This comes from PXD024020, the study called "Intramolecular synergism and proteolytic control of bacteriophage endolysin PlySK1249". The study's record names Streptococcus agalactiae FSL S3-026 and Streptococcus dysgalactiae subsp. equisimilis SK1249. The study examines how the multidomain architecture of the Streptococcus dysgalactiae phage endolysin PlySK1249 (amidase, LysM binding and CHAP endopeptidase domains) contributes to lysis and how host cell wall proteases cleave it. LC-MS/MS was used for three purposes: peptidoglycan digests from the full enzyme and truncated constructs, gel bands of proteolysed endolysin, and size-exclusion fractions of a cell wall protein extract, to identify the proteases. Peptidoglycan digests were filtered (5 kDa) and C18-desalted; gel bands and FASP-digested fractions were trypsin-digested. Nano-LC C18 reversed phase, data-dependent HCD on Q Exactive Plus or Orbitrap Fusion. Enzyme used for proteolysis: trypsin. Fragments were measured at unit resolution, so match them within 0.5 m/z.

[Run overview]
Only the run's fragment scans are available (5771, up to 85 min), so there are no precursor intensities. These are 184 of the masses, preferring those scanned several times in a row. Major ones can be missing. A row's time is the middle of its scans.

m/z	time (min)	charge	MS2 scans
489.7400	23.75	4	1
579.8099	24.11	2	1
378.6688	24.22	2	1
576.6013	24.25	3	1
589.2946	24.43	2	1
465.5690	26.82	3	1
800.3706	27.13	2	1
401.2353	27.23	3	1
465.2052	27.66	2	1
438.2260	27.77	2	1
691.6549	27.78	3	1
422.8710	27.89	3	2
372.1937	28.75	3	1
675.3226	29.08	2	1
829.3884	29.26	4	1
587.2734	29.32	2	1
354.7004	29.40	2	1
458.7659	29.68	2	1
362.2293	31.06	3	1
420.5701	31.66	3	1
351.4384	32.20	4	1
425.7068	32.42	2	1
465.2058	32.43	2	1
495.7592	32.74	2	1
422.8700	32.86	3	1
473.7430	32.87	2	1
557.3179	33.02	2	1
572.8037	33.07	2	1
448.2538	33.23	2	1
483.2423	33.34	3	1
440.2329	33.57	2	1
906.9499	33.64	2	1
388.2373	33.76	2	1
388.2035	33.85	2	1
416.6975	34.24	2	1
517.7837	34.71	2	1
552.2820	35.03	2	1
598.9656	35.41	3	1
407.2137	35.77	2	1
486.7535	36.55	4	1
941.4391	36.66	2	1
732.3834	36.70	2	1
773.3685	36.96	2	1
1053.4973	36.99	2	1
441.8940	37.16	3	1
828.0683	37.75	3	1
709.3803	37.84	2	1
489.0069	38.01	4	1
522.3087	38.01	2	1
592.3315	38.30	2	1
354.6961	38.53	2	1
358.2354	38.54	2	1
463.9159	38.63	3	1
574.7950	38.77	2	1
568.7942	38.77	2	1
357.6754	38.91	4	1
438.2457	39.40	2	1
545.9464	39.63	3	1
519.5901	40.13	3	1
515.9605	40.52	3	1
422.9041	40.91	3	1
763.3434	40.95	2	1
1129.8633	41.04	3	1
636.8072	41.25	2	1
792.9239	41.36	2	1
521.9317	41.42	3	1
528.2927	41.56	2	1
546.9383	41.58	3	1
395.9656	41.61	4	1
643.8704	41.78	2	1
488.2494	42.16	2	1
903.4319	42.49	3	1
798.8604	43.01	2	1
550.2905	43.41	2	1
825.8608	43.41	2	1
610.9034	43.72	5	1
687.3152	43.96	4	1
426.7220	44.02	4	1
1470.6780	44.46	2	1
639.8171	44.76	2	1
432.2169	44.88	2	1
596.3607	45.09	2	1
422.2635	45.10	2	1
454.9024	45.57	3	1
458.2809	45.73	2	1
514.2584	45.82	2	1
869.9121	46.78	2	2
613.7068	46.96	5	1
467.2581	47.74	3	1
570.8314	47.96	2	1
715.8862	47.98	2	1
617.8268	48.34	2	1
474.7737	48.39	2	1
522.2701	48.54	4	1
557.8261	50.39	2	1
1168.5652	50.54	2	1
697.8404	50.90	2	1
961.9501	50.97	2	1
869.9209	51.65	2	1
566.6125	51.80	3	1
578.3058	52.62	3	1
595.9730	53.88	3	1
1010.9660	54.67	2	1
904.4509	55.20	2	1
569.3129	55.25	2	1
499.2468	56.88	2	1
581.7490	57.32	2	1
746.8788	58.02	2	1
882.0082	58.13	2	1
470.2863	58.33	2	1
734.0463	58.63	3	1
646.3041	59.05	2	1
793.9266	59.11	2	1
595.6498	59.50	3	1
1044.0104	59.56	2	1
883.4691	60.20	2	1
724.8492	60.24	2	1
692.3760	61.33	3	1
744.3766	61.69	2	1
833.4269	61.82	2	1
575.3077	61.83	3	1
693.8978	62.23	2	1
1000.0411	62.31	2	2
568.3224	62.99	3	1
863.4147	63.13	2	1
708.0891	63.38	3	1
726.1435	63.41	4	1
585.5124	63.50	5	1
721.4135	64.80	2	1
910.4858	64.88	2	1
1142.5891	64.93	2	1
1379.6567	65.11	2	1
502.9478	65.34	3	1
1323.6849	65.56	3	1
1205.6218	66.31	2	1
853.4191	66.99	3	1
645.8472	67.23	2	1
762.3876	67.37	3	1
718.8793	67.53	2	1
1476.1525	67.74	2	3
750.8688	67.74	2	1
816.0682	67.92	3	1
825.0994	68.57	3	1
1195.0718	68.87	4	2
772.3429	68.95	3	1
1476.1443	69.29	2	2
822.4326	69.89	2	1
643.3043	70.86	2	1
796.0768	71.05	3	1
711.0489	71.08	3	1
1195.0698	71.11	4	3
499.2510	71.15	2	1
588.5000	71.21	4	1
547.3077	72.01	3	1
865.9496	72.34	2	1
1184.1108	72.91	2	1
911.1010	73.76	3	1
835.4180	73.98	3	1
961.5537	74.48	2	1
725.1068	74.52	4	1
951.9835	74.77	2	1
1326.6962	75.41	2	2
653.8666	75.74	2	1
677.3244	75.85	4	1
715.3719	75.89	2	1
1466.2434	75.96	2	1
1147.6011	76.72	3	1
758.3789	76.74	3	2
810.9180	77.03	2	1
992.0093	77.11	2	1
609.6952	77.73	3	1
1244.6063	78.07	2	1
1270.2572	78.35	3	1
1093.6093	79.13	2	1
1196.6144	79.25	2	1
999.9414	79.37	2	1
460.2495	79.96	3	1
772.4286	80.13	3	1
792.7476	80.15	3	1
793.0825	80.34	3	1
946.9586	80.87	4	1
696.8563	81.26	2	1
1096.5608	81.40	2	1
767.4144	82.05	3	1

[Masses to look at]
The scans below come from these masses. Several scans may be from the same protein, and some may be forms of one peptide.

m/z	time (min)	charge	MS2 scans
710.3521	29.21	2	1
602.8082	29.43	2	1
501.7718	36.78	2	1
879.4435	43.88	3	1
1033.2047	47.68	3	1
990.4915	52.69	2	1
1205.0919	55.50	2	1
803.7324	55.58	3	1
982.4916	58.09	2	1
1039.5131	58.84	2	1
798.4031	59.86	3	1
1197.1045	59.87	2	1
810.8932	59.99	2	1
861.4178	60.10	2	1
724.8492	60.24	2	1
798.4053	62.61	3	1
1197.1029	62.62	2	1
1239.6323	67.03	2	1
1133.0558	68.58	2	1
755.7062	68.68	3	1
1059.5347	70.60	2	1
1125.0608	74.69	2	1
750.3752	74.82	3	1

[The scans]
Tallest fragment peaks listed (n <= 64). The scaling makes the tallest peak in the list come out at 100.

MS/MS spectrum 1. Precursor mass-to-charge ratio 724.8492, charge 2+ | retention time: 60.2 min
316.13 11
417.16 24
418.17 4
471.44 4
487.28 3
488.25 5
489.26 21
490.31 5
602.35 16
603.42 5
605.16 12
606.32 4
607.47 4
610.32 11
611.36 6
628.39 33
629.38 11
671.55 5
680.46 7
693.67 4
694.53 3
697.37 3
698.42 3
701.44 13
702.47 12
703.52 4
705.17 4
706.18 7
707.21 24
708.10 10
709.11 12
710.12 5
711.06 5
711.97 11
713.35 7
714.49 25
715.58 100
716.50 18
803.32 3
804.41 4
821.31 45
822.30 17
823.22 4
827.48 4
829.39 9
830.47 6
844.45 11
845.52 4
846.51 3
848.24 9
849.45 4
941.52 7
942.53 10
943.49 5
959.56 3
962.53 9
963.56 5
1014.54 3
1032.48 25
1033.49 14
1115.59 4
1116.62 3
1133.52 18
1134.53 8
Best match: VSLNTISEGMTPEA - probable
Source protein: LysM domain-containing protein (gbs0031, Q8E7W4)
Fragment matches: y3 +PEA = 316.13, y4 +T = 417.16, y6 +GM = 605.16, y8 +SE = 821.31, b6 = 628.39, b8 +SE = 844.45, b10 +GM = 1032.48, b11 +T = 1133.52, y8-H2O = 803.32, b6-H2O = 610.32, b7-H2O = 697.37, b8-NH3 = 827.48, b10-H2O = 1014.54, b11-H2O = 1115.59, a5 = 487.28, precursor-H2O^2+ = 715.58, y4 isotope = 418.17, y6 isotope = 606.32, b6 isotope = 629.38, y8 isotope = 822.30, b8 isotope = 845.52, b10 isotope = 1033.49, b11 isotope = 1134.53

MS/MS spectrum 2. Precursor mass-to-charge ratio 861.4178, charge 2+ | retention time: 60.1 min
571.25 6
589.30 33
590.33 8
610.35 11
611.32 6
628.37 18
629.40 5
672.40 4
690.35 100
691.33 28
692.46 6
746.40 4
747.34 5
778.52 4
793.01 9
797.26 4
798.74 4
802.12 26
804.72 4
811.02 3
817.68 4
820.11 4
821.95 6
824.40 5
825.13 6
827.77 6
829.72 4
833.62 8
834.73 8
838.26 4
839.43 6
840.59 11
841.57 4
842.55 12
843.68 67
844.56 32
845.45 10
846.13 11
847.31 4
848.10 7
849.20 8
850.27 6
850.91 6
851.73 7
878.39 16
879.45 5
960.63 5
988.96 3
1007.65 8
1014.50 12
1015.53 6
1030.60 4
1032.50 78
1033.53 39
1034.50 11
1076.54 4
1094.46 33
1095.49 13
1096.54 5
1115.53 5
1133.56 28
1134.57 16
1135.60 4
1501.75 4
Compared with scan 1, the neutral mass is about 273.14 Da heavier. Shared peaks include that scan's b6, b10 and b11. Moved by the same mass: that scan's y3 to 589.30 (y6 here), y4 to 690.35 (y7 here), y6 to 878.39 (y9 here), y8 to 1094.46 (y11 here).
Best match: VSLNTISEGMTPEAATT - probable
Source protein: LysM domain-containing protein (gbs0031, Q8E7W4)
Fragment matches: y6 = 589.30, y7 +T = 690.35, y9 +GM = 878.39, y11 +SE = 1094.46, b6 = 628.37, b10 = 1032.50, b11 +T = 1133.56, b15 = 1501.75, y6-H2O = 571.25, y7-H2O = 672.40, y11-H2O = 1076.54, b6-H2O = 610.35, b10-H2O = 1014.50, b11-H2O = 1115.53, y6 isotope = 590.33, b6 isotope = 629.40, y7 isotope = 691.33, y9 isotope = 879.45, b10 isotope = 1033.53, y11 isotope = 1095.49, b11 isotope = 1134.57

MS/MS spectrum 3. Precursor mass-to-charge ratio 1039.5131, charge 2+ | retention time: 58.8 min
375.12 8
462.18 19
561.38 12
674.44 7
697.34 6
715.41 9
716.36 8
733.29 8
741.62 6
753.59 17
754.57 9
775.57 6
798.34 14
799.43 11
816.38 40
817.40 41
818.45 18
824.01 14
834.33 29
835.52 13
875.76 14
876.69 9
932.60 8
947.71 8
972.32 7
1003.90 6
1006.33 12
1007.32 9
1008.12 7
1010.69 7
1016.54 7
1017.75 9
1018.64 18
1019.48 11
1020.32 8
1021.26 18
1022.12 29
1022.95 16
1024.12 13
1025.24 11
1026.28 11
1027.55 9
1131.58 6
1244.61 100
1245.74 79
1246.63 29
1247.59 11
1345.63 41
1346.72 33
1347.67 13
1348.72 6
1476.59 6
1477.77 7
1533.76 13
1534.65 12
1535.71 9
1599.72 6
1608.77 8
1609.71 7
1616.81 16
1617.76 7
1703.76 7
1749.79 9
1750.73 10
Best match: NTISEGMTPEAATTIVSPMK - secure
Source protein: LysM domain-containing protein (gbs0031, Q8E7W4)
Fragment matches: y3 +PMK = 375.12, y4 +S = 462.18, y5 +V = 561.38, y6 +I = 674.44, y7 +T = 775.57, y10 +AAT = 1018.64, y12 +PE = 1244.61, y13 +T = 1345.63, y14 +M = 1476.59, y15 +G = 1533.76, y17 +SE = 1749.79, b7 = 733.29, b8 +T = 834.33, b11 +PEA = 1131.58, b16 = 1616.81, b17 +S = 1703.76, b7-H2O = 715.41, b8-H2O = 816.38, b8-NH3 = 817.40, b16-NH3 = 1599.72, b8-NH3 isotope = 818.45, b8 isotope = 835.52, y10 isotope = 1019.48, y12 isotope = 1245.74, y13 isotope = 1346.72, y14 isotope = 1477.77, y15 isotope = 1534.65, b16 isotope = 1617.76, y17 isotope = 1750.73

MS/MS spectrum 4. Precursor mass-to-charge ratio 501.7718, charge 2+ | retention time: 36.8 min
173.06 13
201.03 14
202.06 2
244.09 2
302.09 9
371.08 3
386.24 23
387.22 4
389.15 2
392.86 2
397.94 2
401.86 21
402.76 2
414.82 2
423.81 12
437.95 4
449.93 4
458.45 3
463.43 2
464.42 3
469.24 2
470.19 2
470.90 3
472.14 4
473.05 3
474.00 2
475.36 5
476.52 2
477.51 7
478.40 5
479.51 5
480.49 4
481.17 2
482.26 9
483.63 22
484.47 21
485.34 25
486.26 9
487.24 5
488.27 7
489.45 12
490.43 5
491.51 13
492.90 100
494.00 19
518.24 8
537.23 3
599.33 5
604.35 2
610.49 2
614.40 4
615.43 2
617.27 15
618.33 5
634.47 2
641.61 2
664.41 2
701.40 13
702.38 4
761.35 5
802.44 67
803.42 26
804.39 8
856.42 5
Best match: SITSEVPAAK - probable
Source protein: LysM domain-containing protein (gbs0031, Q8E7W4)
Fragment matches: y4 = 386.24, y5 +V = 485.34, y6 +E = 614.40, y7 +S = 701.40, y8 +T = 802.44, y8^2+ = 401.86, b2 +SI = 201.03, b3 +T = 302.09, b4 +S = 389.15, b5 +E = 518.24, b6 +V = 617.27, b9 +PAA = 856.42, b6-H2O = 599.33, a2 = 173.06, precursor-H2O^2+ = 492.90, y4 isotope = 387.22, y5 isotope = 486.26, y6 isotope = 615.43, b6 isotope = 618.33, y7 isotope = 702.38, y8 isotope = 803.42

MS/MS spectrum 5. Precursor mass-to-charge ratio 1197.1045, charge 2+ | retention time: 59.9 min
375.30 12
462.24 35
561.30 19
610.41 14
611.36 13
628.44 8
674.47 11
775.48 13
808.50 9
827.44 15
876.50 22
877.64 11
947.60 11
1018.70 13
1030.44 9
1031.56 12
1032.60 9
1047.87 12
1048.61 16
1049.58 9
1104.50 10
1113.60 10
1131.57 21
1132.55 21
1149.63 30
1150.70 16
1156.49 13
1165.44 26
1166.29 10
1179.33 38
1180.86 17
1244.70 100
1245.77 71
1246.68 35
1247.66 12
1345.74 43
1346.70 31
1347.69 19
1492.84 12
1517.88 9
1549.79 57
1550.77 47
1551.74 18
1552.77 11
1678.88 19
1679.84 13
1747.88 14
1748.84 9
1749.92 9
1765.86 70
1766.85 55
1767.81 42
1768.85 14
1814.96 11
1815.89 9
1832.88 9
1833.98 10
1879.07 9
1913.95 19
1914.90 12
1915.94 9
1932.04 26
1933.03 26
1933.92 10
Against scan 3, the neutral mass is about 315.18 Da heavier. Shared peaks include scan 3's y3, y4, y5, y6, y7, y10, y12 and y13. Shifted by that mass: that scan's b7 to 1048.61 (b10 here), b8 to 1149.63 (b11 here), b16 to 1932.04 (b19 here).
Best match: VSLNTISEGM[Oxidation]TPEAATTIVSPMK - secure
Source protein: LysM domain-containing protein (gbs0031, Q8E7W4)
Fragment matches: y3 +PMK = 375.30, y4 +S = 462.24, y5 +V = 561.30, y6 +I = 674.47, y7 +T = 775.48, y8 +T = 876.50, y9 +A = 947.60, y10 +A = 1018.70, y12 +PE = 1244.70, y13 +T = 1345.74, y14 +M[Oxidation] = 1492.84, y15 +G = 1549.79, y16 +E = 1678.88, y17 +S = 1765.86, y18 +I = 1879.07, b6 = 628.44, b10 = 1048.61, b11 +T = 1149.63, b15 = 1517.88, b18 +TTI = 1832.88, b19 +V = 1932.04, y17-H2O = 1747.88, b6-H2O = 610.41, b8-NH3 = 827.44, b10-H2O = 1030.44, b10-NH3 = 1031.56, b11-H2O = 1131.57, b18-H2O = 1814.96, b19-H2O = 1913.95, y8 isotope = 877.64, b10-NH3 isotope = 1032.60, b10 isotope = 1049.58, b11 isotope = 1150.70, y12 isotope = 1245.77, y13 isotope = 1346.70, y15 isotope = 1550.77, y16 isotope = 1679.84, y17 isotope = 1766.85, b18 isotope = 1833.98, b19-H2O isotope = 1914.90, b19 isotope = 1933.03

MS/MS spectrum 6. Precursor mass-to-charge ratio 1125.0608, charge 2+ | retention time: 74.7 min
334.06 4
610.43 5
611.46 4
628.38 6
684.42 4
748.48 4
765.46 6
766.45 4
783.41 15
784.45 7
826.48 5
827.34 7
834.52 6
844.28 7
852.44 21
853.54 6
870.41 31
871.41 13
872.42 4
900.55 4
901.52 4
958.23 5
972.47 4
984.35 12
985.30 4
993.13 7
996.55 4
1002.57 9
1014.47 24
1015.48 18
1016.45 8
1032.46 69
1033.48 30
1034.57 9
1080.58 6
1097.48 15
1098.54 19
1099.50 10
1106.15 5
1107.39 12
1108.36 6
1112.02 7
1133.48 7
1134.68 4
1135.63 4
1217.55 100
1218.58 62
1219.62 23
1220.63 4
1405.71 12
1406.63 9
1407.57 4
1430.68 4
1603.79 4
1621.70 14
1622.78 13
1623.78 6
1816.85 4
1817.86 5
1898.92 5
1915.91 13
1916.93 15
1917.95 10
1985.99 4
Relative to scan 2, this peptide measures about 527.29 Da heavier. Recurring here: scan 2's b6, b10 and b11. Moved by the same mass: scan 2's y7 to 1217.55 (y12 here), y9 to 1405.71 (y14 here), y11 to 1621.70 (y16 here).
Best match: VSLNTISEGMTPEAATTIVSPM - probable
Source protein: LysM domain-containing protein (gbs0031, Q8E7W4)
Fragment matches: y3 +SPM = 334.06, y7 = 748.48, y12 = 1217.55, y14 +GM = 1405.71, y16 +SE = 1621.70, b6 = 628.38, b8 +SE = 844.28, b10 +GM = 1032.46, b11 +T = 1133.48, b14 +PEA = 1430.68, b18 = 1816.85, b19 +V = 1915.91, y11-H2O = 1098.54, y16-H2O = 1603.79, b6-H2O = 610.43, b8-H2O = 826.48, b8-NH3 = 827.34, b10-H2O = 1014.47, b19-NH3 = 1898.92, b20-NH3 = 1985.99, b10 isotope = 1033.48, y11-H2O isotope = 1099.50, y12 isotope = 1218.58, y14 isotope = 1406.63, y16 isotope = 1622.78, b19 isotope = 1916.93

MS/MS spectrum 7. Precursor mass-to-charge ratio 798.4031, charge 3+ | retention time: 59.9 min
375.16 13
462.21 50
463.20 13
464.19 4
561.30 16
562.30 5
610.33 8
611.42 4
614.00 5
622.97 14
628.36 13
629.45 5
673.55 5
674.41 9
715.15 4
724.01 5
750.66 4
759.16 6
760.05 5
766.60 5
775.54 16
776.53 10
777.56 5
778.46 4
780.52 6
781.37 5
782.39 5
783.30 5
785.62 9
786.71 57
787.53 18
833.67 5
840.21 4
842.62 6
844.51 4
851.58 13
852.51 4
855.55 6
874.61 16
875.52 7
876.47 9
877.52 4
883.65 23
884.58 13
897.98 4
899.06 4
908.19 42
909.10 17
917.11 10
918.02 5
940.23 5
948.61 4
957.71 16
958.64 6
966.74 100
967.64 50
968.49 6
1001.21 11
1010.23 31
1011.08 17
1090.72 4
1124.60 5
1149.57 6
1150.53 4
The same neutral mass as scan 5, at another charge and at about the same time. Recurring here: scan 5's b6, b11, y3, y4, y5, y6 and y8.
Best match: VSLNTISEGM[Oxidation]TPEAATTIVSPMK - secure
Source protein: LysM domain-containing protein (gbs0031, Q8E7W4)
Fragment matches: y3 +PMK = 375.16, y4 +S = 462.21, y5 +V = 561.30, y6 +I = 674.41, y8 +TT = 876.47, y12^2+ = 622.97, y13^2+ +T = 673.55, y17^2+ = 883.65, b6 = 628.36, b8 +SE = 844.51, b11 +GM[Oxidation]T = 1149.57, b14^2+ +PEA = 724.01, b18^2+ = 917.11, b19^2+ +V = 966.74, b20^2+ +S = 1010.23, y17-H2O^2+ = 874.61, b6-H2O = 610.33, b17-H2O^2+ = 851.58, b18-H2O^2+ = 908.19, b19-H2O^2+ = 957.71, b20-H2O^2+ = 1001.21, y15^2+ or y7 = 775.54, y4 isotope = 463.20, y5 isotope = 562.30, b6 isotope = 629.45, y8 isotope = 877.52, b11 isotope = 1150.53

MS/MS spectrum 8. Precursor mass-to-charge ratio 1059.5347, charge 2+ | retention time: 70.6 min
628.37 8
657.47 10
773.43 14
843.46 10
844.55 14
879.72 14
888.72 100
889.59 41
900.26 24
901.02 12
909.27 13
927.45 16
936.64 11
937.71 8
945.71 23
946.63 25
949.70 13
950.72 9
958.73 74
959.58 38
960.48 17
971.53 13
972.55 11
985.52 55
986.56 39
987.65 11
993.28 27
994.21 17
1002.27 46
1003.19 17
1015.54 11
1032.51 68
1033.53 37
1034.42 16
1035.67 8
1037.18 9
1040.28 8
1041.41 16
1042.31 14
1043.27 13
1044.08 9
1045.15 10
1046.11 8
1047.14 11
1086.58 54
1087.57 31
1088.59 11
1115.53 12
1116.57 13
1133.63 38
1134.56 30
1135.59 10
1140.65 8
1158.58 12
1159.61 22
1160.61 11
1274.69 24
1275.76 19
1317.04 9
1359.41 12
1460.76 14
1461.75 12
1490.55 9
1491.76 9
Relative to scan 6, the neutral mass is about 131.05 Da lighter. Shared peaks include scan 6's b6, b8, b10 and b11. Moved by the same mass: scan 6's y12 to 1086.58 (y11 here), y14 to 1274.69 (y13 here).
Best match: VSLNTISEGMTPEAATTIVSP - probable
Source protein: LysM domain-containing protein (gbs0031, Q8E7W4)
Fragment matches: y10 = 985.52, y11 +T = 1086.58, y13 +GM = 1274.69, b6 = 628.37, b8 +SE = 844.55, b10 +GM = 1032.51, b11 +T = 1133.63, b10-NH3 = 1015.54, b11-H2O = 1115.53, b11-NH3 = 1116.57, y10 isotope = 986.56, b10 isotope = 1033.53, y11 isotope = 1087.57, b11 isotope = 1134.56, y13 isotope = 1275.76

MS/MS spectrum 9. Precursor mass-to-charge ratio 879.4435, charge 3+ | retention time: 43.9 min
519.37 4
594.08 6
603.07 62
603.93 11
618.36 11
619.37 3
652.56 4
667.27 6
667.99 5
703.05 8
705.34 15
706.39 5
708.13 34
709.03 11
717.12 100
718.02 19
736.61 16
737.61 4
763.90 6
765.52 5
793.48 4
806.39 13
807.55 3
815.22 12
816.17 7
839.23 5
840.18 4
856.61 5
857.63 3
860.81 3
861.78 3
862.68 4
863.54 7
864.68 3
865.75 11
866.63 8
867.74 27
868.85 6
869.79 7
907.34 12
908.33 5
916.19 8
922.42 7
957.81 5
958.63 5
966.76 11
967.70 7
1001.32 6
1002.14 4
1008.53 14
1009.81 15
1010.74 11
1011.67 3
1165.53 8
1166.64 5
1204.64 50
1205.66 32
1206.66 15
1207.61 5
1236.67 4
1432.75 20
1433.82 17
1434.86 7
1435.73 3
Best match: VETGASPEHVSAPAVPVTTTSPATDSK - probable
Source protein: LysM domain-containing protein (gbs0031, Q8E7W4)
Fragment matches: y6 = 618.36, y7 +S = 705.34, y8 +T = 806.39, y10 +TT = 1008.53, y12 +PV = 1204.64, y12^2+ = 603.07, y13^2+ +V = 652.56, y15^2+ +PA = 736.61, b12 = 1165.53, b14^2+ +PA = 667.27, b15 +V = 1432.75, b15^2+ = 717.12, b16^2+ +P = 765.52, b18^2+ +VT = 865.75, b19^2+ +T = 916.19, b20^2+ +T = 966.76, b21^2+ +S = 1009.81, b15-H2O^2+ = 708.13, b26-H2O^2+ = 1236.67, b17^2+ or y17^2+ = 815.22, y9 or b19-H2O^2+ = 907.34, y6 isotope = 619.37, y7 isotope = 706.39, y8 isotope = 807.55, b12 isotope = 1166.64, y12 isotope = 1205.66, b15 isotope = 1433.82

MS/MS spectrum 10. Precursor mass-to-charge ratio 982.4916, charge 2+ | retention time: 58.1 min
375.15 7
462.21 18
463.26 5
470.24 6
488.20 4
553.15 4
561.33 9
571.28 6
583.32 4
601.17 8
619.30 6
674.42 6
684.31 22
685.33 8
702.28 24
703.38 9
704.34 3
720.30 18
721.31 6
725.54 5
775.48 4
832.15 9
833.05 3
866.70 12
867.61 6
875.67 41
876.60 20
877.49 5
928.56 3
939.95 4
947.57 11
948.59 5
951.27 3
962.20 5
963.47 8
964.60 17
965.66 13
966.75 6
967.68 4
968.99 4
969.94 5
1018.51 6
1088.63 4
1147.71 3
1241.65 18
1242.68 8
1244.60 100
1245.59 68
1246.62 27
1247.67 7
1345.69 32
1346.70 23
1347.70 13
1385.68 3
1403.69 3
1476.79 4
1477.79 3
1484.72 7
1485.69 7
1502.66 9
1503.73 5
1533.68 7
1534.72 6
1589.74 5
Compared with scan 3, this peptide measures about 114.04 Da lighter. Shared peaks include scan 3's y5, y6, y7, y10, y12, y13, y14 and y15. Moved by the same mass: scan 3's b7 to 619.30 (b6 here), b8 to 720.30 (b7 here), b16 to 1502.66 (b15 here), b17 to 1589.74 (b16 here).
Best match: TISEGMTPEAATTIVSPMK - secure
Source protein: LysM domain-containing protein (gbs0031, Q8E7W4)
Fragment matches: y3 +PMK = 375.15, y4 +S = 462.21, y5 +V = 561.33, y6 +I = 674.42, y7 +T = 775.48, y9 +AT = 947.57, y10 +A = 1018.51, y11 +E = 1147.71, y12 +P = 1244.60, y13 +T = 1345.69, y14 +M = 1476.79, y15 +G = 1533.68, y16^2+ +E = 832.15, y17^2+ +S = 875.67, b5 = 488.20, b6 +M = 619.30, b7 +T = 720.30, b14 = 1403.69, b15 +V = 1502.66, b16 +S = 1589.74, y17-H2O^2+ = 866.70, b5-H2O = 470.24, b6-H2O = 601.17, b7-H2O = 702.28, b14-H2O = 1385.68, b15-H2O = 1484.72, y4 isotope = 463.26, b7-H2O isotope = 703.38, b7 isotope = 721.31, y9 isotope = 948.59, y12 isotope = 1245.59, y13 isotope = 1346.70, y14 isotope = 1477.79, b15-H2O isotope = 1485.69, b15 isotope = 1503.73, y15 isotope = 1534.72

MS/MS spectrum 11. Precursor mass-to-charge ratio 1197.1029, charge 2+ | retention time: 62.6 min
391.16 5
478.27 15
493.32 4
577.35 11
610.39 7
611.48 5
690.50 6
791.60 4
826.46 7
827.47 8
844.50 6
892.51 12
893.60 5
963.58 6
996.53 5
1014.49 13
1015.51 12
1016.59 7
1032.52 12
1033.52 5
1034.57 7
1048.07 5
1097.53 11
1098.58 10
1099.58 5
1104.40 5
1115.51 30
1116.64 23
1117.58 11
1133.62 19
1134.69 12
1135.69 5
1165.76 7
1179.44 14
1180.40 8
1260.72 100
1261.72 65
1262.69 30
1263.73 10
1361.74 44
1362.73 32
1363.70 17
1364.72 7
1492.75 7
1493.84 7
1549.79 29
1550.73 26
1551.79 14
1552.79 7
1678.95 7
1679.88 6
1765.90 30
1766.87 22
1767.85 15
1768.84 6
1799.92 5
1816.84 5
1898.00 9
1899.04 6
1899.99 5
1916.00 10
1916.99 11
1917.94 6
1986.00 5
The same precursor as scan 5, but 3 min later. A modification may sit on another residue here, which would move the fragments between the two sites. Shared peaks include that scan's y14, y15, y16 and y17.
Best match: VSLNTISEGMTPEAATTIVSPM[Oxidation]K - secure
Source protein: LysM domain-containing protein (gbs0031, Q8E7W4)
Fragment matches: y3 +PM[Oxidation]K = 391.16, y4 +S = 478.27, y5 +V = 577.35, y6 +I = 690.50, y7 +T = 791.60, y8 +T = 892.51, y9 +A = 963.58, y10 +A = 1034.57, y12 +PE = 1260.72, y13 +T = 1361.74, y14 +M = 1492.75, y15 +G = 1549.79, y16 +E = 1678.95, y17 +S = 1765.90, b8 = 844.50, b10 +GM = 1032.52, b11 +T = 1133.62, b18 = 1816.84, b19 +V = 1916.00, b6-H2O = 610.39, b8-H2O = 826.46, b8-NH3 = 827.47, b10-H2O = 1014.49, b11-H2O = 1115.51, b18-NH3 = 1799.92, b19-H2O = 1898.00, b20-NH3 = 1986.00, y8 isotope = 893.60, b10 isotope = 1033.52, b11-H2O isotope = 1116.64, b11 isotope = 1134.69, y12 isotope = 1261.72, y13 isotope = 1362.73, y14 isotope = 1493.84, y15 isotope = 1550.73, y16 isotope = 1679.88, y17 isotope = 1766.87, b19 isotope = 1916.99

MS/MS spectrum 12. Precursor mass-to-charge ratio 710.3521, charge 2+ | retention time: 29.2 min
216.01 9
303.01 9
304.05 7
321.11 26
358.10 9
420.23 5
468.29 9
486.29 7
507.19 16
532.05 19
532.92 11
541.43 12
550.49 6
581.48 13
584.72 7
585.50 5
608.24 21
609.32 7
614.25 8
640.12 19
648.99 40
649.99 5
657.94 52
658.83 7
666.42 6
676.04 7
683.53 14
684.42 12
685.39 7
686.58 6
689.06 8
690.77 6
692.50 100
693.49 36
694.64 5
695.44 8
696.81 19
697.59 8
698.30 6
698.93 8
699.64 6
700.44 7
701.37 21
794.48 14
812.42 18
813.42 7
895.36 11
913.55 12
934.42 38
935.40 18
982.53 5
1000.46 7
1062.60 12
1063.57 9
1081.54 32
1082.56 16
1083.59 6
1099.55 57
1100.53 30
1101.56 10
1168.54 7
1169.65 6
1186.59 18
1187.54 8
Best match: EEVKPTQTSVSQS - secure
Source protein: LysM domain-containing protein (gbs0031, Q8E7W4)
Fragment matches: y3 +SQS = 321.11, y4 +V = 420.23, y5 +S = 507.19, y6 +T = 608.24, y9 +PTQ = 934.42, y10 +K = 1062.60, y10^2+ = 532.05, y11^2+ +V = 581.48, b3 +EEV = 358.10, b4 +K = 486.29, b7 +PTQ = 812.42, b8 +T = 913.55, b9 +S = 1000.46, b10 +V = 1099.55, b11 +S = 1186.59, b12^2+ +Q = 657.94, y2-H2O = 216.01, b4-H2O = 468.29, b6-H2O = 666.42, b7-H2O = 794.48, b8-H2O = 895.36, b9-H2O = 982.53, b10-H2O = 1081.54, b11-H2O = 1168.54, precursor-H2O^2+ = 701.37, y6 isotope = 609.32, b7 isotope = 813.42, y9 isotope = 935.40, y10 isotope = 1063.57, b10 isotope = 1100.53, b11 isotope = 1187.54

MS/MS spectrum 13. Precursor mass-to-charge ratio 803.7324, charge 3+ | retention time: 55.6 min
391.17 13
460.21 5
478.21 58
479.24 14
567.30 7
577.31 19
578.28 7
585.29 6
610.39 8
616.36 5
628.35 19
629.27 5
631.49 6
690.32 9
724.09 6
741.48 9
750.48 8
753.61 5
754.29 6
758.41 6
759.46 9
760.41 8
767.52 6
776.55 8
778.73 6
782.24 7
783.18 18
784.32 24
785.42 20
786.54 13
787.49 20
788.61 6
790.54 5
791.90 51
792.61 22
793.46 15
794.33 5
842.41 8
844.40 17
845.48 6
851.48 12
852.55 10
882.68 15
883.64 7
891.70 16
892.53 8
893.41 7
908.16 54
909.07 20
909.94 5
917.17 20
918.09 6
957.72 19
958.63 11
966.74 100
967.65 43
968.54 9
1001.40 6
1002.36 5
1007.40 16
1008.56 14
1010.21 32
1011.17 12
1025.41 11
Compared with scan 5, this peptide measures about 15.98 Da heavier. Recurring here: that scan's b6. Shifted by that mass: scan 5's y3 to 391.17, y4 to 478.21, y5 to 577.31, y6 to 690.32.
Best match: VSLNTISEGM[Oxidation]TPEAATTIVSPM[Oxidation]K - probable
Source protein: LysM domain-containing protein (gbs0031, Q8E7W4)
Fragment matches: y3 +PM[Oxidation]K = 391.17, y4 +S = 478.21, y5 +V = 577.31, y6 +I = 690.32, y17^2+ = 891.70, b6 = 628.35, b8 +SE = 844.40, b15^2+ = 759.46, b18^2+ +TTI = 917.17, b19^2+ +V = 966.74, b20^2+ +S = 1010.21, y4-H2O = 460.21, b6-H2O = 610.39, b15-H2O^2+ = 750.48, b17-H2O^2+ = 851.48, b18-H2O^2+ = 908.16, y4 isotope = 479.24, y5 isotope = 578.28, b6 isotope = 629.27, b8 isotope = 845.48

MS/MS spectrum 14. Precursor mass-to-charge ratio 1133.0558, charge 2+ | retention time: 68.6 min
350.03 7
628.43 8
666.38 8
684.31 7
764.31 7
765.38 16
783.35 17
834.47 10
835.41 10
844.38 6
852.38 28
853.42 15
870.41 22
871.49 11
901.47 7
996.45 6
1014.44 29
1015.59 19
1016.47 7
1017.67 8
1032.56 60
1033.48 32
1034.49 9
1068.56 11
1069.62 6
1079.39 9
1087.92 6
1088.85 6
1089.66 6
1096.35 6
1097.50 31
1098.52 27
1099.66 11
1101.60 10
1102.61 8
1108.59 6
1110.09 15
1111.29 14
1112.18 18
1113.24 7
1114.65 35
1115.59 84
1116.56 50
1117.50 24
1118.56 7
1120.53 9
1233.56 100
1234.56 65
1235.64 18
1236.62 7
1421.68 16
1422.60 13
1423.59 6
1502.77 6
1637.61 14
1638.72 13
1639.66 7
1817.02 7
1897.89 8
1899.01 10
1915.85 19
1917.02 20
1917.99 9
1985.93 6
Compared with scan 6, the neutral mass is about 15.99 Da heavier. Shared peaks include scan 6's b6, b8, b10, b18 and b19. Moved by the same mass: that scan's y3 to 350.03, y7 to 764.31, y12 to 1233.56, y14 to 1421.68, y16 to 1637.61.
Best match: VSLNTISEGMTPEAATTIVSP[Oxidation]M - favoured; or VSLNTISEGMTPEAATTIVSPM[Oxidation] - outside chance
Source protein: LysM domain-containing protein (gbs0031, Q8E7W4)
Fragment matches for the first candidate: y3 +SP[Oxidation]M = 350.03, y7 = 764.31, y12 = 1233.56, y14 +GM = 1421.68, y16 +SE = 1637.61, b6 = 628.43, b8 +SE = 844.38, b9 +G = 901.47, b10 +M = 1032.56, b18 = 1817.02, b19 +V = 1915.85, b10-H2O = 1014.44, b11-H2O = 1115.59, b19-H2O = 1897.89, b20-NH3 = 1985.93, b10-H2O isotope = 1015.59, b10 isotope = 1033.48, b11-H2O isotope = 1116.56, y12 isotope = 1234.56, y14 isotope = 1422.60, y16 isotope = 1638.72, b19-H2O isotope = 1899.01, b19 isotope = 1917.02

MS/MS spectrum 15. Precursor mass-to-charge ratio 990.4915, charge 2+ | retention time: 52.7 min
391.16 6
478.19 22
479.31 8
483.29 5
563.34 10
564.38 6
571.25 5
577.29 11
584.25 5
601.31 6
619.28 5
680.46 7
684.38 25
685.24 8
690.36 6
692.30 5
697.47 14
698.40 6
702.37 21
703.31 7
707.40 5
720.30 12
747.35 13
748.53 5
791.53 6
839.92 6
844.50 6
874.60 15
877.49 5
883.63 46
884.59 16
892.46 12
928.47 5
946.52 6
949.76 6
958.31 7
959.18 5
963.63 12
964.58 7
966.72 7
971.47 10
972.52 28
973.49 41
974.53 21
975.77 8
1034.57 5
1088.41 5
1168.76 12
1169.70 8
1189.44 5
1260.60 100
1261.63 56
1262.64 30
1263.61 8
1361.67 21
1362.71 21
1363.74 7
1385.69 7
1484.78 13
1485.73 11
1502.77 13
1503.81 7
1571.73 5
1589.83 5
Against scan 10, the neutral mass is about 16.00 Da heavier. Recurring here: that scan's b6, b7, b15 and b16. Shifted by that mass: that scan's y3 to 391.16, y4 to 478.19, y5 to 577.29, y6 to 690.36, y7 to 791.53.
Best match: TISEGMTPEAATTIVSPM[Oxidation]K - secure
Source protein: LysM domain-containing protein (gbs0031, Q8E7W4)
Fragment matches: y3 +PM[Oxidation]K = 391.16, y4 +S = 478.19, y5 +V = 577.29, y6 +I = 690.36, y7 +T = 791.53, y8 +T = 892.46, y9 +A = 963.63, y10 +A = 1034.57, y12 +PE = 1260.60, y13 +T = 1361.67, y14^2+ +M = 747.35, y16^2+ +EG = 839.92, y17^2+ +S = 883.63, b6 = 619.28, b7 +T = 720.30, b11 = 1088.41, b12 +T = 1189.44, b15 +TIV = 1502.77, b16 +S = 1589.83, b6-H2O = 601.31, b7-H2O = 702.37, b9-H2O = 928.47, b14-H2O = 1385.69, b15-H2O = 1484.78, b16-H2O = 1571.73, a7 = 692.30, y4 isotope = 479.31, y9 isotope = 964.58, y12 isotope = 1261.63, y13 isotope = 1362.71, b15-H2O isotope = 1485.73, b15 isotope = 1503.81

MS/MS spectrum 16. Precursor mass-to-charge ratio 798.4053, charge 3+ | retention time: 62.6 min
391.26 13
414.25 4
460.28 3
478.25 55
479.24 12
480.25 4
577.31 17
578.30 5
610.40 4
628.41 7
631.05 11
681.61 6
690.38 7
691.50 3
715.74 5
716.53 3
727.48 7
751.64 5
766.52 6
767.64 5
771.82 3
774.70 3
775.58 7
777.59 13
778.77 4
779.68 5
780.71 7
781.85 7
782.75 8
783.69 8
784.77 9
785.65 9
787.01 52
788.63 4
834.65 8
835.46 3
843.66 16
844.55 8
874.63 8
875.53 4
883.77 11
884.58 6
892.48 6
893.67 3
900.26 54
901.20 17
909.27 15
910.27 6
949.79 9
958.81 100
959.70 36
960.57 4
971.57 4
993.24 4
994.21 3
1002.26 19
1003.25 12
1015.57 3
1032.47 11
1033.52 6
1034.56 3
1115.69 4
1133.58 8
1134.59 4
The same neutral mass as scan 11, at another charge and at about the same time. The peaks in common include that scan's b10, b11, y3, y4, y5, y6 and y8.
Best match: VSLNTISEGMTPEAATTIVSPM[Oxidation]K - secure
Source protein: LysM domain-containing protein (gbs0031, Q8E7W4)
Fragment matches: y3 +PM[Oxidation]K = 391.26, y4 +S = 478.25, y5 +V = 577.31, y6 +I = 690.38, y8 +TT = 892.48, y12^2+ = 631.05, y15^2+ +GMT = 775.58, y17^2+ +SE = 883.77, b4 = 414.25, b6 +TI = 628.41, b10 = 1032.47, b11 +T = 1133.58, b18^2+ = 909.27, b19^2+ +V = 958.81, b20^2+ +S = 1002.26, y4-H2O = 460.28, b6-H2O = 610.40, b17-H2O^2+ = 843.66, b18-H2O^2+ = 900.26, b19-H2O^2+ = 949.79, y17-H2O^2+ or y8-H2O = 874.63, y4 isotope = 479.24, y5 isotope = 578.30, y6 isotope = 691.50, y8 isotope = 893.67, b10 isotope = 1033.52, b11 isotope = 1134.59

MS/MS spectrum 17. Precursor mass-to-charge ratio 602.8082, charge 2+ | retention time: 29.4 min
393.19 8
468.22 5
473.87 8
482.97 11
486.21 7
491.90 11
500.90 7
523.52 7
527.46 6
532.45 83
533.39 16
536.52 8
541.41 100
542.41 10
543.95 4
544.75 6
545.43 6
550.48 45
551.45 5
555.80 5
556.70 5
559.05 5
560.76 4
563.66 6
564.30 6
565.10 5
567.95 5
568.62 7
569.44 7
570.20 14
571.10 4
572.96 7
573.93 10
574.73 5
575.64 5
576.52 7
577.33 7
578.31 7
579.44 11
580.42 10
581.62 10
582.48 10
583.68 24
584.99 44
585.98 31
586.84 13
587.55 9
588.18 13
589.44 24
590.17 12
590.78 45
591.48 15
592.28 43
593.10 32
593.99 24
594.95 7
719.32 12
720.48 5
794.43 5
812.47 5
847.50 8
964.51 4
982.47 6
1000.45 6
Against scan 12, this peptide measures about 215.09 Da lighter. Recurring here: scan 12's b4, b7 and b9. Moved by the same mass, divided by the ion's charge: scan 12's b12^2+ to 550.48 (b10^2+ here), y6 to 393.19 (y4 here), y9 to 719.32 (y7 here), y10 to 847.50 (y8 here).
Best match: EEVKPTQTSVS - secure
Source protein: LysM domain-containing protein (gbs0031, Q8E7W4)
Fragment matches: y4 = 393.19, y7 +PTQ = 719.32, y8 +K = 847.50, b4 = 486.21, b7 +PTQ = 812.47, b9 +TS = 1000.45, b10^2+ +V = 550.48, b4-H2O = 468.22, b7-H2O = 794.43, b9-H2O = 982.47, y7 isotope = 720.48

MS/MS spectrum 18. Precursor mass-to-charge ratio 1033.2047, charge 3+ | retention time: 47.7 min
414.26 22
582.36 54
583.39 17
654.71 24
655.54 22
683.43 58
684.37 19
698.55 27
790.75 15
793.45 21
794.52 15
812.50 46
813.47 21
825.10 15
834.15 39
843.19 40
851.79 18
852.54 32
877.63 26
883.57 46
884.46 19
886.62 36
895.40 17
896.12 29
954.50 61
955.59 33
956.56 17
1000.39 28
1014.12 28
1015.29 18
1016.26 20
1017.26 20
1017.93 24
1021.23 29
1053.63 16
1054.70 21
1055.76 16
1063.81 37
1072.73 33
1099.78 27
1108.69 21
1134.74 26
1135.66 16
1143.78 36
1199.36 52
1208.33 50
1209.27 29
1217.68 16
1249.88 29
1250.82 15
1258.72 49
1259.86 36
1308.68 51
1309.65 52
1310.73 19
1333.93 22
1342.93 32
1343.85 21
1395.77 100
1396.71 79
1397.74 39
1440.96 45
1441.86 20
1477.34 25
Best match: EEVKPTQTSVSQSTTVSPASVAAETPAPVAK - secure
Source protein: LysM domain-containing protein (gbs0031, Q8E7W4)
Fragment matches: y4 = 414.26, y6 +PA = 582.36, y7 +T = 683.43, y8 +E = 812.50, y9 +A = 883.57, y10 +A = 954.50, y11 +V = 1053.63, y14 +PAS = 1308.68, y15 +S = 1395.77, y15^2+ = 698.55, b21^2+ = 1072.73, b24^2+ +AAE = 1208.33, b27^2+ +TPA = 1342.93, b29^2+ +PV = 1440.96, b15-H2O^2+ = 793.45, b17-H2O^2+ = 886.62, b20-H2O^2+ = 1014.12, b27-H2O^2+ = 1333.93, b17^2+ or b8-H2O = 895.40, y21^2+ or b9 = 1000.39, b23-H2O^2+ or y24-H2O^2+ = 1134.74, y24^2+ or b23^2+ = 1143.78, y8 isotope = 813.47, y9 isotope = 884.46, y10 isotope = 955.59, y14 isotope = 1309.65, y15 isotope = 1396.71

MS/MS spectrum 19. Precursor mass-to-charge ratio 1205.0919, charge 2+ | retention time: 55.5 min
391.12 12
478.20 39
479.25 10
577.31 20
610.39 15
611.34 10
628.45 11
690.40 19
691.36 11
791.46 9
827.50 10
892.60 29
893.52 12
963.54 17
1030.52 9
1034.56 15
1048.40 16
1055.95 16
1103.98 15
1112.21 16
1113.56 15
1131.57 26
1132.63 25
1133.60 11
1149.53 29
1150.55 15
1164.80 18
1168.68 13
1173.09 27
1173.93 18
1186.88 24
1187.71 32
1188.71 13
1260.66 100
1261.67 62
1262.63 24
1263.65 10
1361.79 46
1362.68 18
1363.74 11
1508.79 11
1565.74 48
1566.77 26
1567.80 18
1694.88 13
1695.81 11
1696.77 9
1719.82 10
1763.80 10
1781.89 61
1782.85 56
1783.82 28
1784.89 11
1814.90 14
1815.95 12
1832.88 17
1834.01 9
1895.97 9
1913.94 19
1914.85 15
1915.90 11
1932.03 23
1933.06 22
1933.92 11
The same neutral mass as scan 13, in a different charge state and at about the same time. Shared peaks include scan 13's b6, y3, y4, y5 and y6.
Best match: VSLNTISEGM[Oxidation]TPEAATTIVSPM[Oxidation]K - probable
Source protein: LysM domain-containing protein (gbs0031, Q8E7W4)
Fragment matches: y3 +PM[Oxidation]K = 391.12, y4 +S = 478.20, y5 +V = 577.31, y6 +I = 690.40, y7 +T = 791.46, y8 +T = 892.60, y9 +A = 963.54, y10 +A = 1034.56, y12 +PE = 1260.66, y13 +T = 1361.79, y14 +M[Oxidation] = 1508.79, y15 +G = 1565.74, y16 +E = 1694.88, y17 +S = 1781.89, y21^2+ = 1112.21, b6 = 628.45, b10 = 1048.40, b11 +T = 1149.53, b17 = 1719.82, b18 +I = 1832.88, b19 +V = 1932.03, y17-H2O = 1763.80, b6-H2O = 610.39, b8-NH3 = 827.50, b10-H2O = 1030.52, b11-H2O = 1131.57, b18-H2O = 1814.90, b19-H2O = 1913.94, y4 isotope = 479.25, y6 isotope = 691.36, y8 isotope = 893.52, b11 isotope = 1150.55, y12 isotope = 1261.67, y13 isotope = 1362.68, y15 isotope = 1566.77, y16 isotope = 1695.81, y17 isotope = 1782.85, b18-H2O isotope = 1815.95, b18 isotope = 1834.01, b19-H2O isotope = 1914.85, b19 isotope = 1933.06

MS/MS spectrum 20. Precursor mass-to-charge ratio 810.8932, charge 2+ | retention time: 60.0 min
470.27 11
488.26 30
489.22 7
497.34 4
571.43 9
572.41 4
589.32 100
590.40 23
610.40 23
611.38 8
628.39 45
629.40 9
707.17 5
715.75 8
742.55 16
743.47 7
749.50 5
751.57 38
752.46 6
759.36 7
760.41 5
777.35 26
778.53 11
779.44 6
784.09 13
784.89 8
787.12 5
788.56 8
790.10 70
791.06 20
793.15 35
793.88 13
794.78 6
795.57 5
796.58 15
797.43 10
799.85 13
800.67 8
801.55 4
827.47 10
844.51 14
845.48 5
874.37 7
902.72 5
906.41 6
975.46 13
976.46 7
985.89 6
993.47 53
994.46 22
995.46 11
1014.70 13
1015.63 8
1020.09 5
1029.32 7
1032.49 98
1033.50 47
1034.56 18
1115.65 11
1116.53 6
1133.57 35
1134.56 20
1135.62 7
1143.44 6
Relative to scan 2, the neutral mass is about 101.05 Da lighter. Recurring here: that scan's b6, b10 and b11. Moved by the same mass: scan 2's y6 to 488.26 (y5 here), y7 to 589.32 (y6 here), y9 to 777.35 (y8 here), y11 to 993.47 (y10 here).
Best match: VSLNTISEGMTPEAAT - probable
Source protein: LysM domain-containing protein (gbs0031, Q8E7W4)
Fragment matches: y5 = 488.26, y6 +T = 589.32, y8 +GM = 777.35, y9 +E = 906.41, y10 +S = 993.47, b6 = 628.39, b8 +SE = 844.51, b10 +GM = 1032.49, b11 +T = 1133.57, y5-H2O = 470.27, y8-H2O = 759.36, y10-H2O = 975.46, b5-H2O = 497.34, b6-H2O = 610.40, b8-NH3 = 827.47, b11-H2O = 1115.65, y5 isotope = 489.22, y6 isotope = 590.40, b6 isotope = 629.40, y8 isotope = 778.53, b8 isotope = 845.48, y10-H2O isotope = 976.46, y10 isotope = 994.46, b10 isotope = 1033.50, b11 isotope = 1134.56

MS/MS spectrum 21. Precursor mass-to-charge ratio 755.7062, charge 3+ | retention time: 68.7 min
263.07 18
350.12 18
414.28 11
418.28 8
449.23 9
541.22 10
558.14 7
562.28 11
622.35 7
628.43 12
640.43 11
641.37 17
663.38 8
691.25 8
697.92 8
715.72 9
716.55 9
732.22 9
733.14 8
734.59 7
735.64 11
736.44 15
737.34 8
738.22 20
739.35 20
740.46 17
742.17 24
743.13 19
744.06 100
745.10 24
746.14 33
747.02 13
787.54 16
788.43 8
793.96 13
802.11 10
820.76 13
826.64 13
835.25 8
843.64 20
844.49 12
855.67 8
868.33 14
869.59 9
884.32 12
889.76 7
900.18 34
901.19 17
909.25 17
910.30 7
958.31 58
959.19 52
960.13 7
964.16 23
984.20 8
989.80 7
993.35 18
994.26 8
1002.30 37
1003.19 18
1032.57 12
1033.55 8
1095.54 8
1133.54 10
Compared with scan 6, the neutral mass is about 15.99 Da heavier. The peaks in common include scan 6's b6, b10 and b11. Moved by the same mass: scan 6's y3 to 350.12.
Best match: VSLNTISEGMTPEAATTIVSPM[Oxidation] - secure
Source protein: LysM domain-containing protein (gbs0031, Q8E7W4)
Fragment matches: y2 +PM[Oxidation] = 263.07, y3 +S = 350.12, y4 +V = 449.23, y5 +I = 562.28, y6 +T = 663.38, y8 +AT = 835.25, b4 = 414.28, b6 +TI = 628.43, b10 = 1032.57, b11 +T = 1133.54, b14^2+ +PEA = 715.72, b16^2+ +AT = 802.11, b18^2+ +TI = 909.25, b19^2+ +V = 958.31, b20^2+ +S = 1002.30, b9-NH3 = 884.32, b18-H2O^2+ = 900.18, b10 isotope = 1033.55

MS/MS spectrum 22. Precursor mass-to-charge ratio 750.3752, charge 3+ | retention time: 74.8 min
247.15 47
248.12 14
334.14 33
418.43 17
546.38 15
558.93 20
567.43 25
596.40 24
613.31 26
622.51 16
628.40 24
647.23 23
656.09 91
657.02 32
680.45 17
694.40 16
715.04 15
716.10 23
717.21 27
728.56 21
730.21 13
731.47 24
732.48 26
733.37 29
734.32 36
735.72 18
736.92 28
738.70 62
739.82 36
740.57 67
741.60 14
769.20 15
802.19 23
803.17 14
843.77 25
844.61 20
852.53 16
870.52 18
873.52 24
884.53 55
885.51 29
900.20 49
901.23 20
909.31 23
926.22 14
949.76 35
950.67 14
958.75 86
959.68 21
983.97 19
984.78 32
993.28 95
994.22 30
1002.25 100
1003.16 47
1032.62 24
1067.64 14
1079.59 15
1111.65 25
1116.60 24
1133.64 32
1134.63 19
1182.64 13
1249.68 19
Same neutral mass as scan 6, at another charge and at about the same time. The peaks in common include that scan's b6, b10, b11 and y3.
Best match: VSLNTISEGMTPEAATTIVSPM - probable
Source protein: LysM domain-containing protein (gbs0031, Q8E7W4)
Fragment matches: y2 +PM = 247.15, y3 +S = 334.14, y5 +IV = 546.38, y6 +T = 647.23, y11 = 1116.60, b6 = 628.40, b10 = 1032.62, b11 +T = 1133.64, b11^2+ = 567.43, b13^2+ +PE = 680.45, b14^2+ +A = 716.10, b16^2+ +AT = 802.19, b17^2+ +T = 852.53, b18^2+ +I = 909.31, b19^2+ +V = 958.75, b20^2+ +S = 1002.25, b18-H2O^2+ = 900.20, b19-H2O^2+ = 949.76, b20-H2O^2+ = 993.28, b11 isotope = 1134.63

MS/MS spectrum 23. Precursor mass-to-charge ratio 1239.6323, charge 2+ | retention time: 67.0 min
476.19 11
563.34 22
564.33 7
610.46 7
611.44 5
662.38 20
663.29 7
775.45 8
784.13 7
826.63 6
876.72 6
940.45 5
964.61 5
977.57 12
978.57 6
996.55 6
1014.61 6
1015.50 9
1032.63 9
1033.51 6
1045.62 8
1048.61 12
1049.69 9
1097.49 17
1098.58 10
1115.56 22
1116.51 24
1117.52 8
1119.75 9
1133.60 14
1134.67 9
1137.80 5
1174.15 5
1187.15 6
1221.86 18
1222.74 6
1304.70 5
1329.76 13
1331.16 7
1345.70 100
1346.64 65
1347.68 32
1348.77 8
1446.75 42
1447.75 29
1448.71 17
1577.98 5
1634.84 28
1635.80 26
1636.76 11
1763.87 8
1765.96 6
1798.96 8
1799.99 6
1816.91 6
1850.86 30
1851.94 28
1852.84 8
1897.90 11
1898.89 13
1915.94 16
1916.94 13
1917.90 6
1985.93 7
Compared with scan 6, the neutral mass is about 229.14 Da heavier. The peaks in common include scan 6's b10, b11, b18 and b19. Shifted by that mass: that scan's y3 to 563.34 (y5 here), y7 to 977.57 (y9 here), y12 to 1446.75 (y14 here), y14 to 1634.84 (y16 here), y16 to 1850.86 (y18 here).
Best match: VSLNTISEGMTPEAATTIVSPMKT - secure
Source protein: LysM domain-containing protein (gbs0031, Q8E7W4)
Fragment matches: y4 = 476.19, y5 +S = 563.34, y6 +V = 662.38, y7 +I = 775.45, y9 +TT = 977.57, y10 +A = 1048.61, y11 +A = 1119.75, y13 +PE = 1345.70, y14 +T = 1446.75, y16 +GM = 1634.84, y17 +E = 1763.87, y18 +S = 1850.86, b10 = 1032.63, b11 +T = 1133.60, b18 = 1816.91, b19 +V = 1915.94, b6-H2O = 610.46, b10-H2O = 1014.61, b10-NH3 = 1015.50, b11-H2O = 1115.56, b11-NH3 = 1116.51, b18-H2O = 1798.96, b19-H2O = 1897.90, b20-NH3 = 1985.93, y5 isotope = 564.33, y6 isotope = 663.29, y9 isotope = 978.57, b10 isotope = 1033.51, y10 isotope = 1049.69, b11-NH3 isotope = 1117.52, b11 isotope = 1134.67, y13 isotope = 1346.64, y14 isotope = 1447.75, y16 isotope = 1635.80, y18 isotope = 1851.94, b19-H2O isotope = 1898.89, b19 isotope = 1916.94

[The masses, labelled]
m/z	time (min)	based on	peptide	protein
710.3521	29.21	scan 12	EEVKPTQTSVSQS	LysM domain-containing protein (Q8E7W4)
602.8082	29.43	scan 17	EEVKPTQTSVS	LysM domain-containing protein (Q8E7W4)
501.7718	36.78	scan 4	SITSEVPAAK	LysM domain-containing protein (Q8E7W4)
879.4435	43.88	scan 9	VETGASPEHVSAPAVPVTTTSPATDSK	LysM domain-containing protein (Q8E7W4)
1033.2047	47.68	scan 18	EEVKPTQTSVSQSTTVSPASVAAETPAPVAK	LysM domain-containing protein (Q8E7W4)
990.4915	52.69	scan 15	TISEGMTPEAATTIVSPM[Oxidation]K	LysM domain-containing protein (Q8E7W4)
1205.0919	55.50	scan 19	VSLNTISEGM[Oxidation]TPEAATTIVSPM[Oxidation]K	LysM domain-containing protein (Q8E7W4)
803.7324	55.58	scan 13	VSLNTISEGM[Oxidation]TPEAATTIVSPM[Oxidation]K	LysM domain-containing protein (Q8E7W4)
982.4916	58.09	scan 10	TISEGMTPEAATTIVSPMK	LysM domain-containing protein (Q8E7W4)
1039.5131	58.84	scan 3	NTISEGMTPEAATTIVSPMK	LysM domain-containing protein (Q8E7W4)
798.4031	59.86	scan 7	VSLNTISEGM[Oxidation]TPEAATTIVSPMK	LysM domain-containing protein (Q8E7W4)
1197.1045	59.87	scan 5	VSLNTISEGM[Oxidation]TPEAATTIVSPMK	LysM domain-containing protein (Q8E7W4)
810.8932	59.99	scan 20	VSLNTISEGMTPEAAT	LysM domain-containing protein (Q8E7W4)
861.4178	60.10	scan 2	VSLNTISEGMTPEAATT	LysM domain-containing protein (Q8E7W4)
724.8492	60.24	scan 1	VSLNTISEGMTPEA	LysM domain-containing protein (Q8E7W4)
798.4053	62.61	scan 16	VSLNTISEGMTPEAATTIVSPM[Oxidation]K	LysM domain-containing protein (Q8E7W4)
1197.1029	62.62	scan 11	VSLNTISEGMTPEAATTIVSPM[Oxidation]K	LysM domain-containing protein (Q8E7W4)
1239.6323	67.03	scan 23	VSLNTISEGMTPEAATTIVSPMKT	LysM domain-containing protein (Q8E7W4)
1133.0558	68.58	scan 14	VSLNTISEGMTPEAATTIVSP[Oxidation]M (site uncertain)	LysM domain-containing protein (Q8E7W4)
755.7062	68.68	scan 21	VSLNTISEGMTPEAATTIVSPM[Oxidation]	LysM domain-containing protein (Q8E7W4)
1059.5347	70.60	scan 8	VSLNTISEGMTPEAATTIVSP	LysM domain-containing protein (Q8E7W4)
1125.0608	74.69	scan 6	VSLNTISEGMTPEAATTIVSPM	LysM domain-containing protein (Q8E7W4)
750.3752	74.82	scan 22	VSLNTISEGMTPEAATTIVSPM	LysM domain-containing protein (Q8E7W4)

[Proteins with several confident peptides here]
- Scans 1, 2, 3, 4, 5, 6, 7, 8, 9, 10, 11, 12, 13, 14, 15, 16, 17, 18, 19, 20, 21, 22 and 23: 14 peptides of LysM domain-containing protein (gbs0031, Q8E7W4). These scans cover residues 138-161, 196-236 and 258-284 of its 434 residues.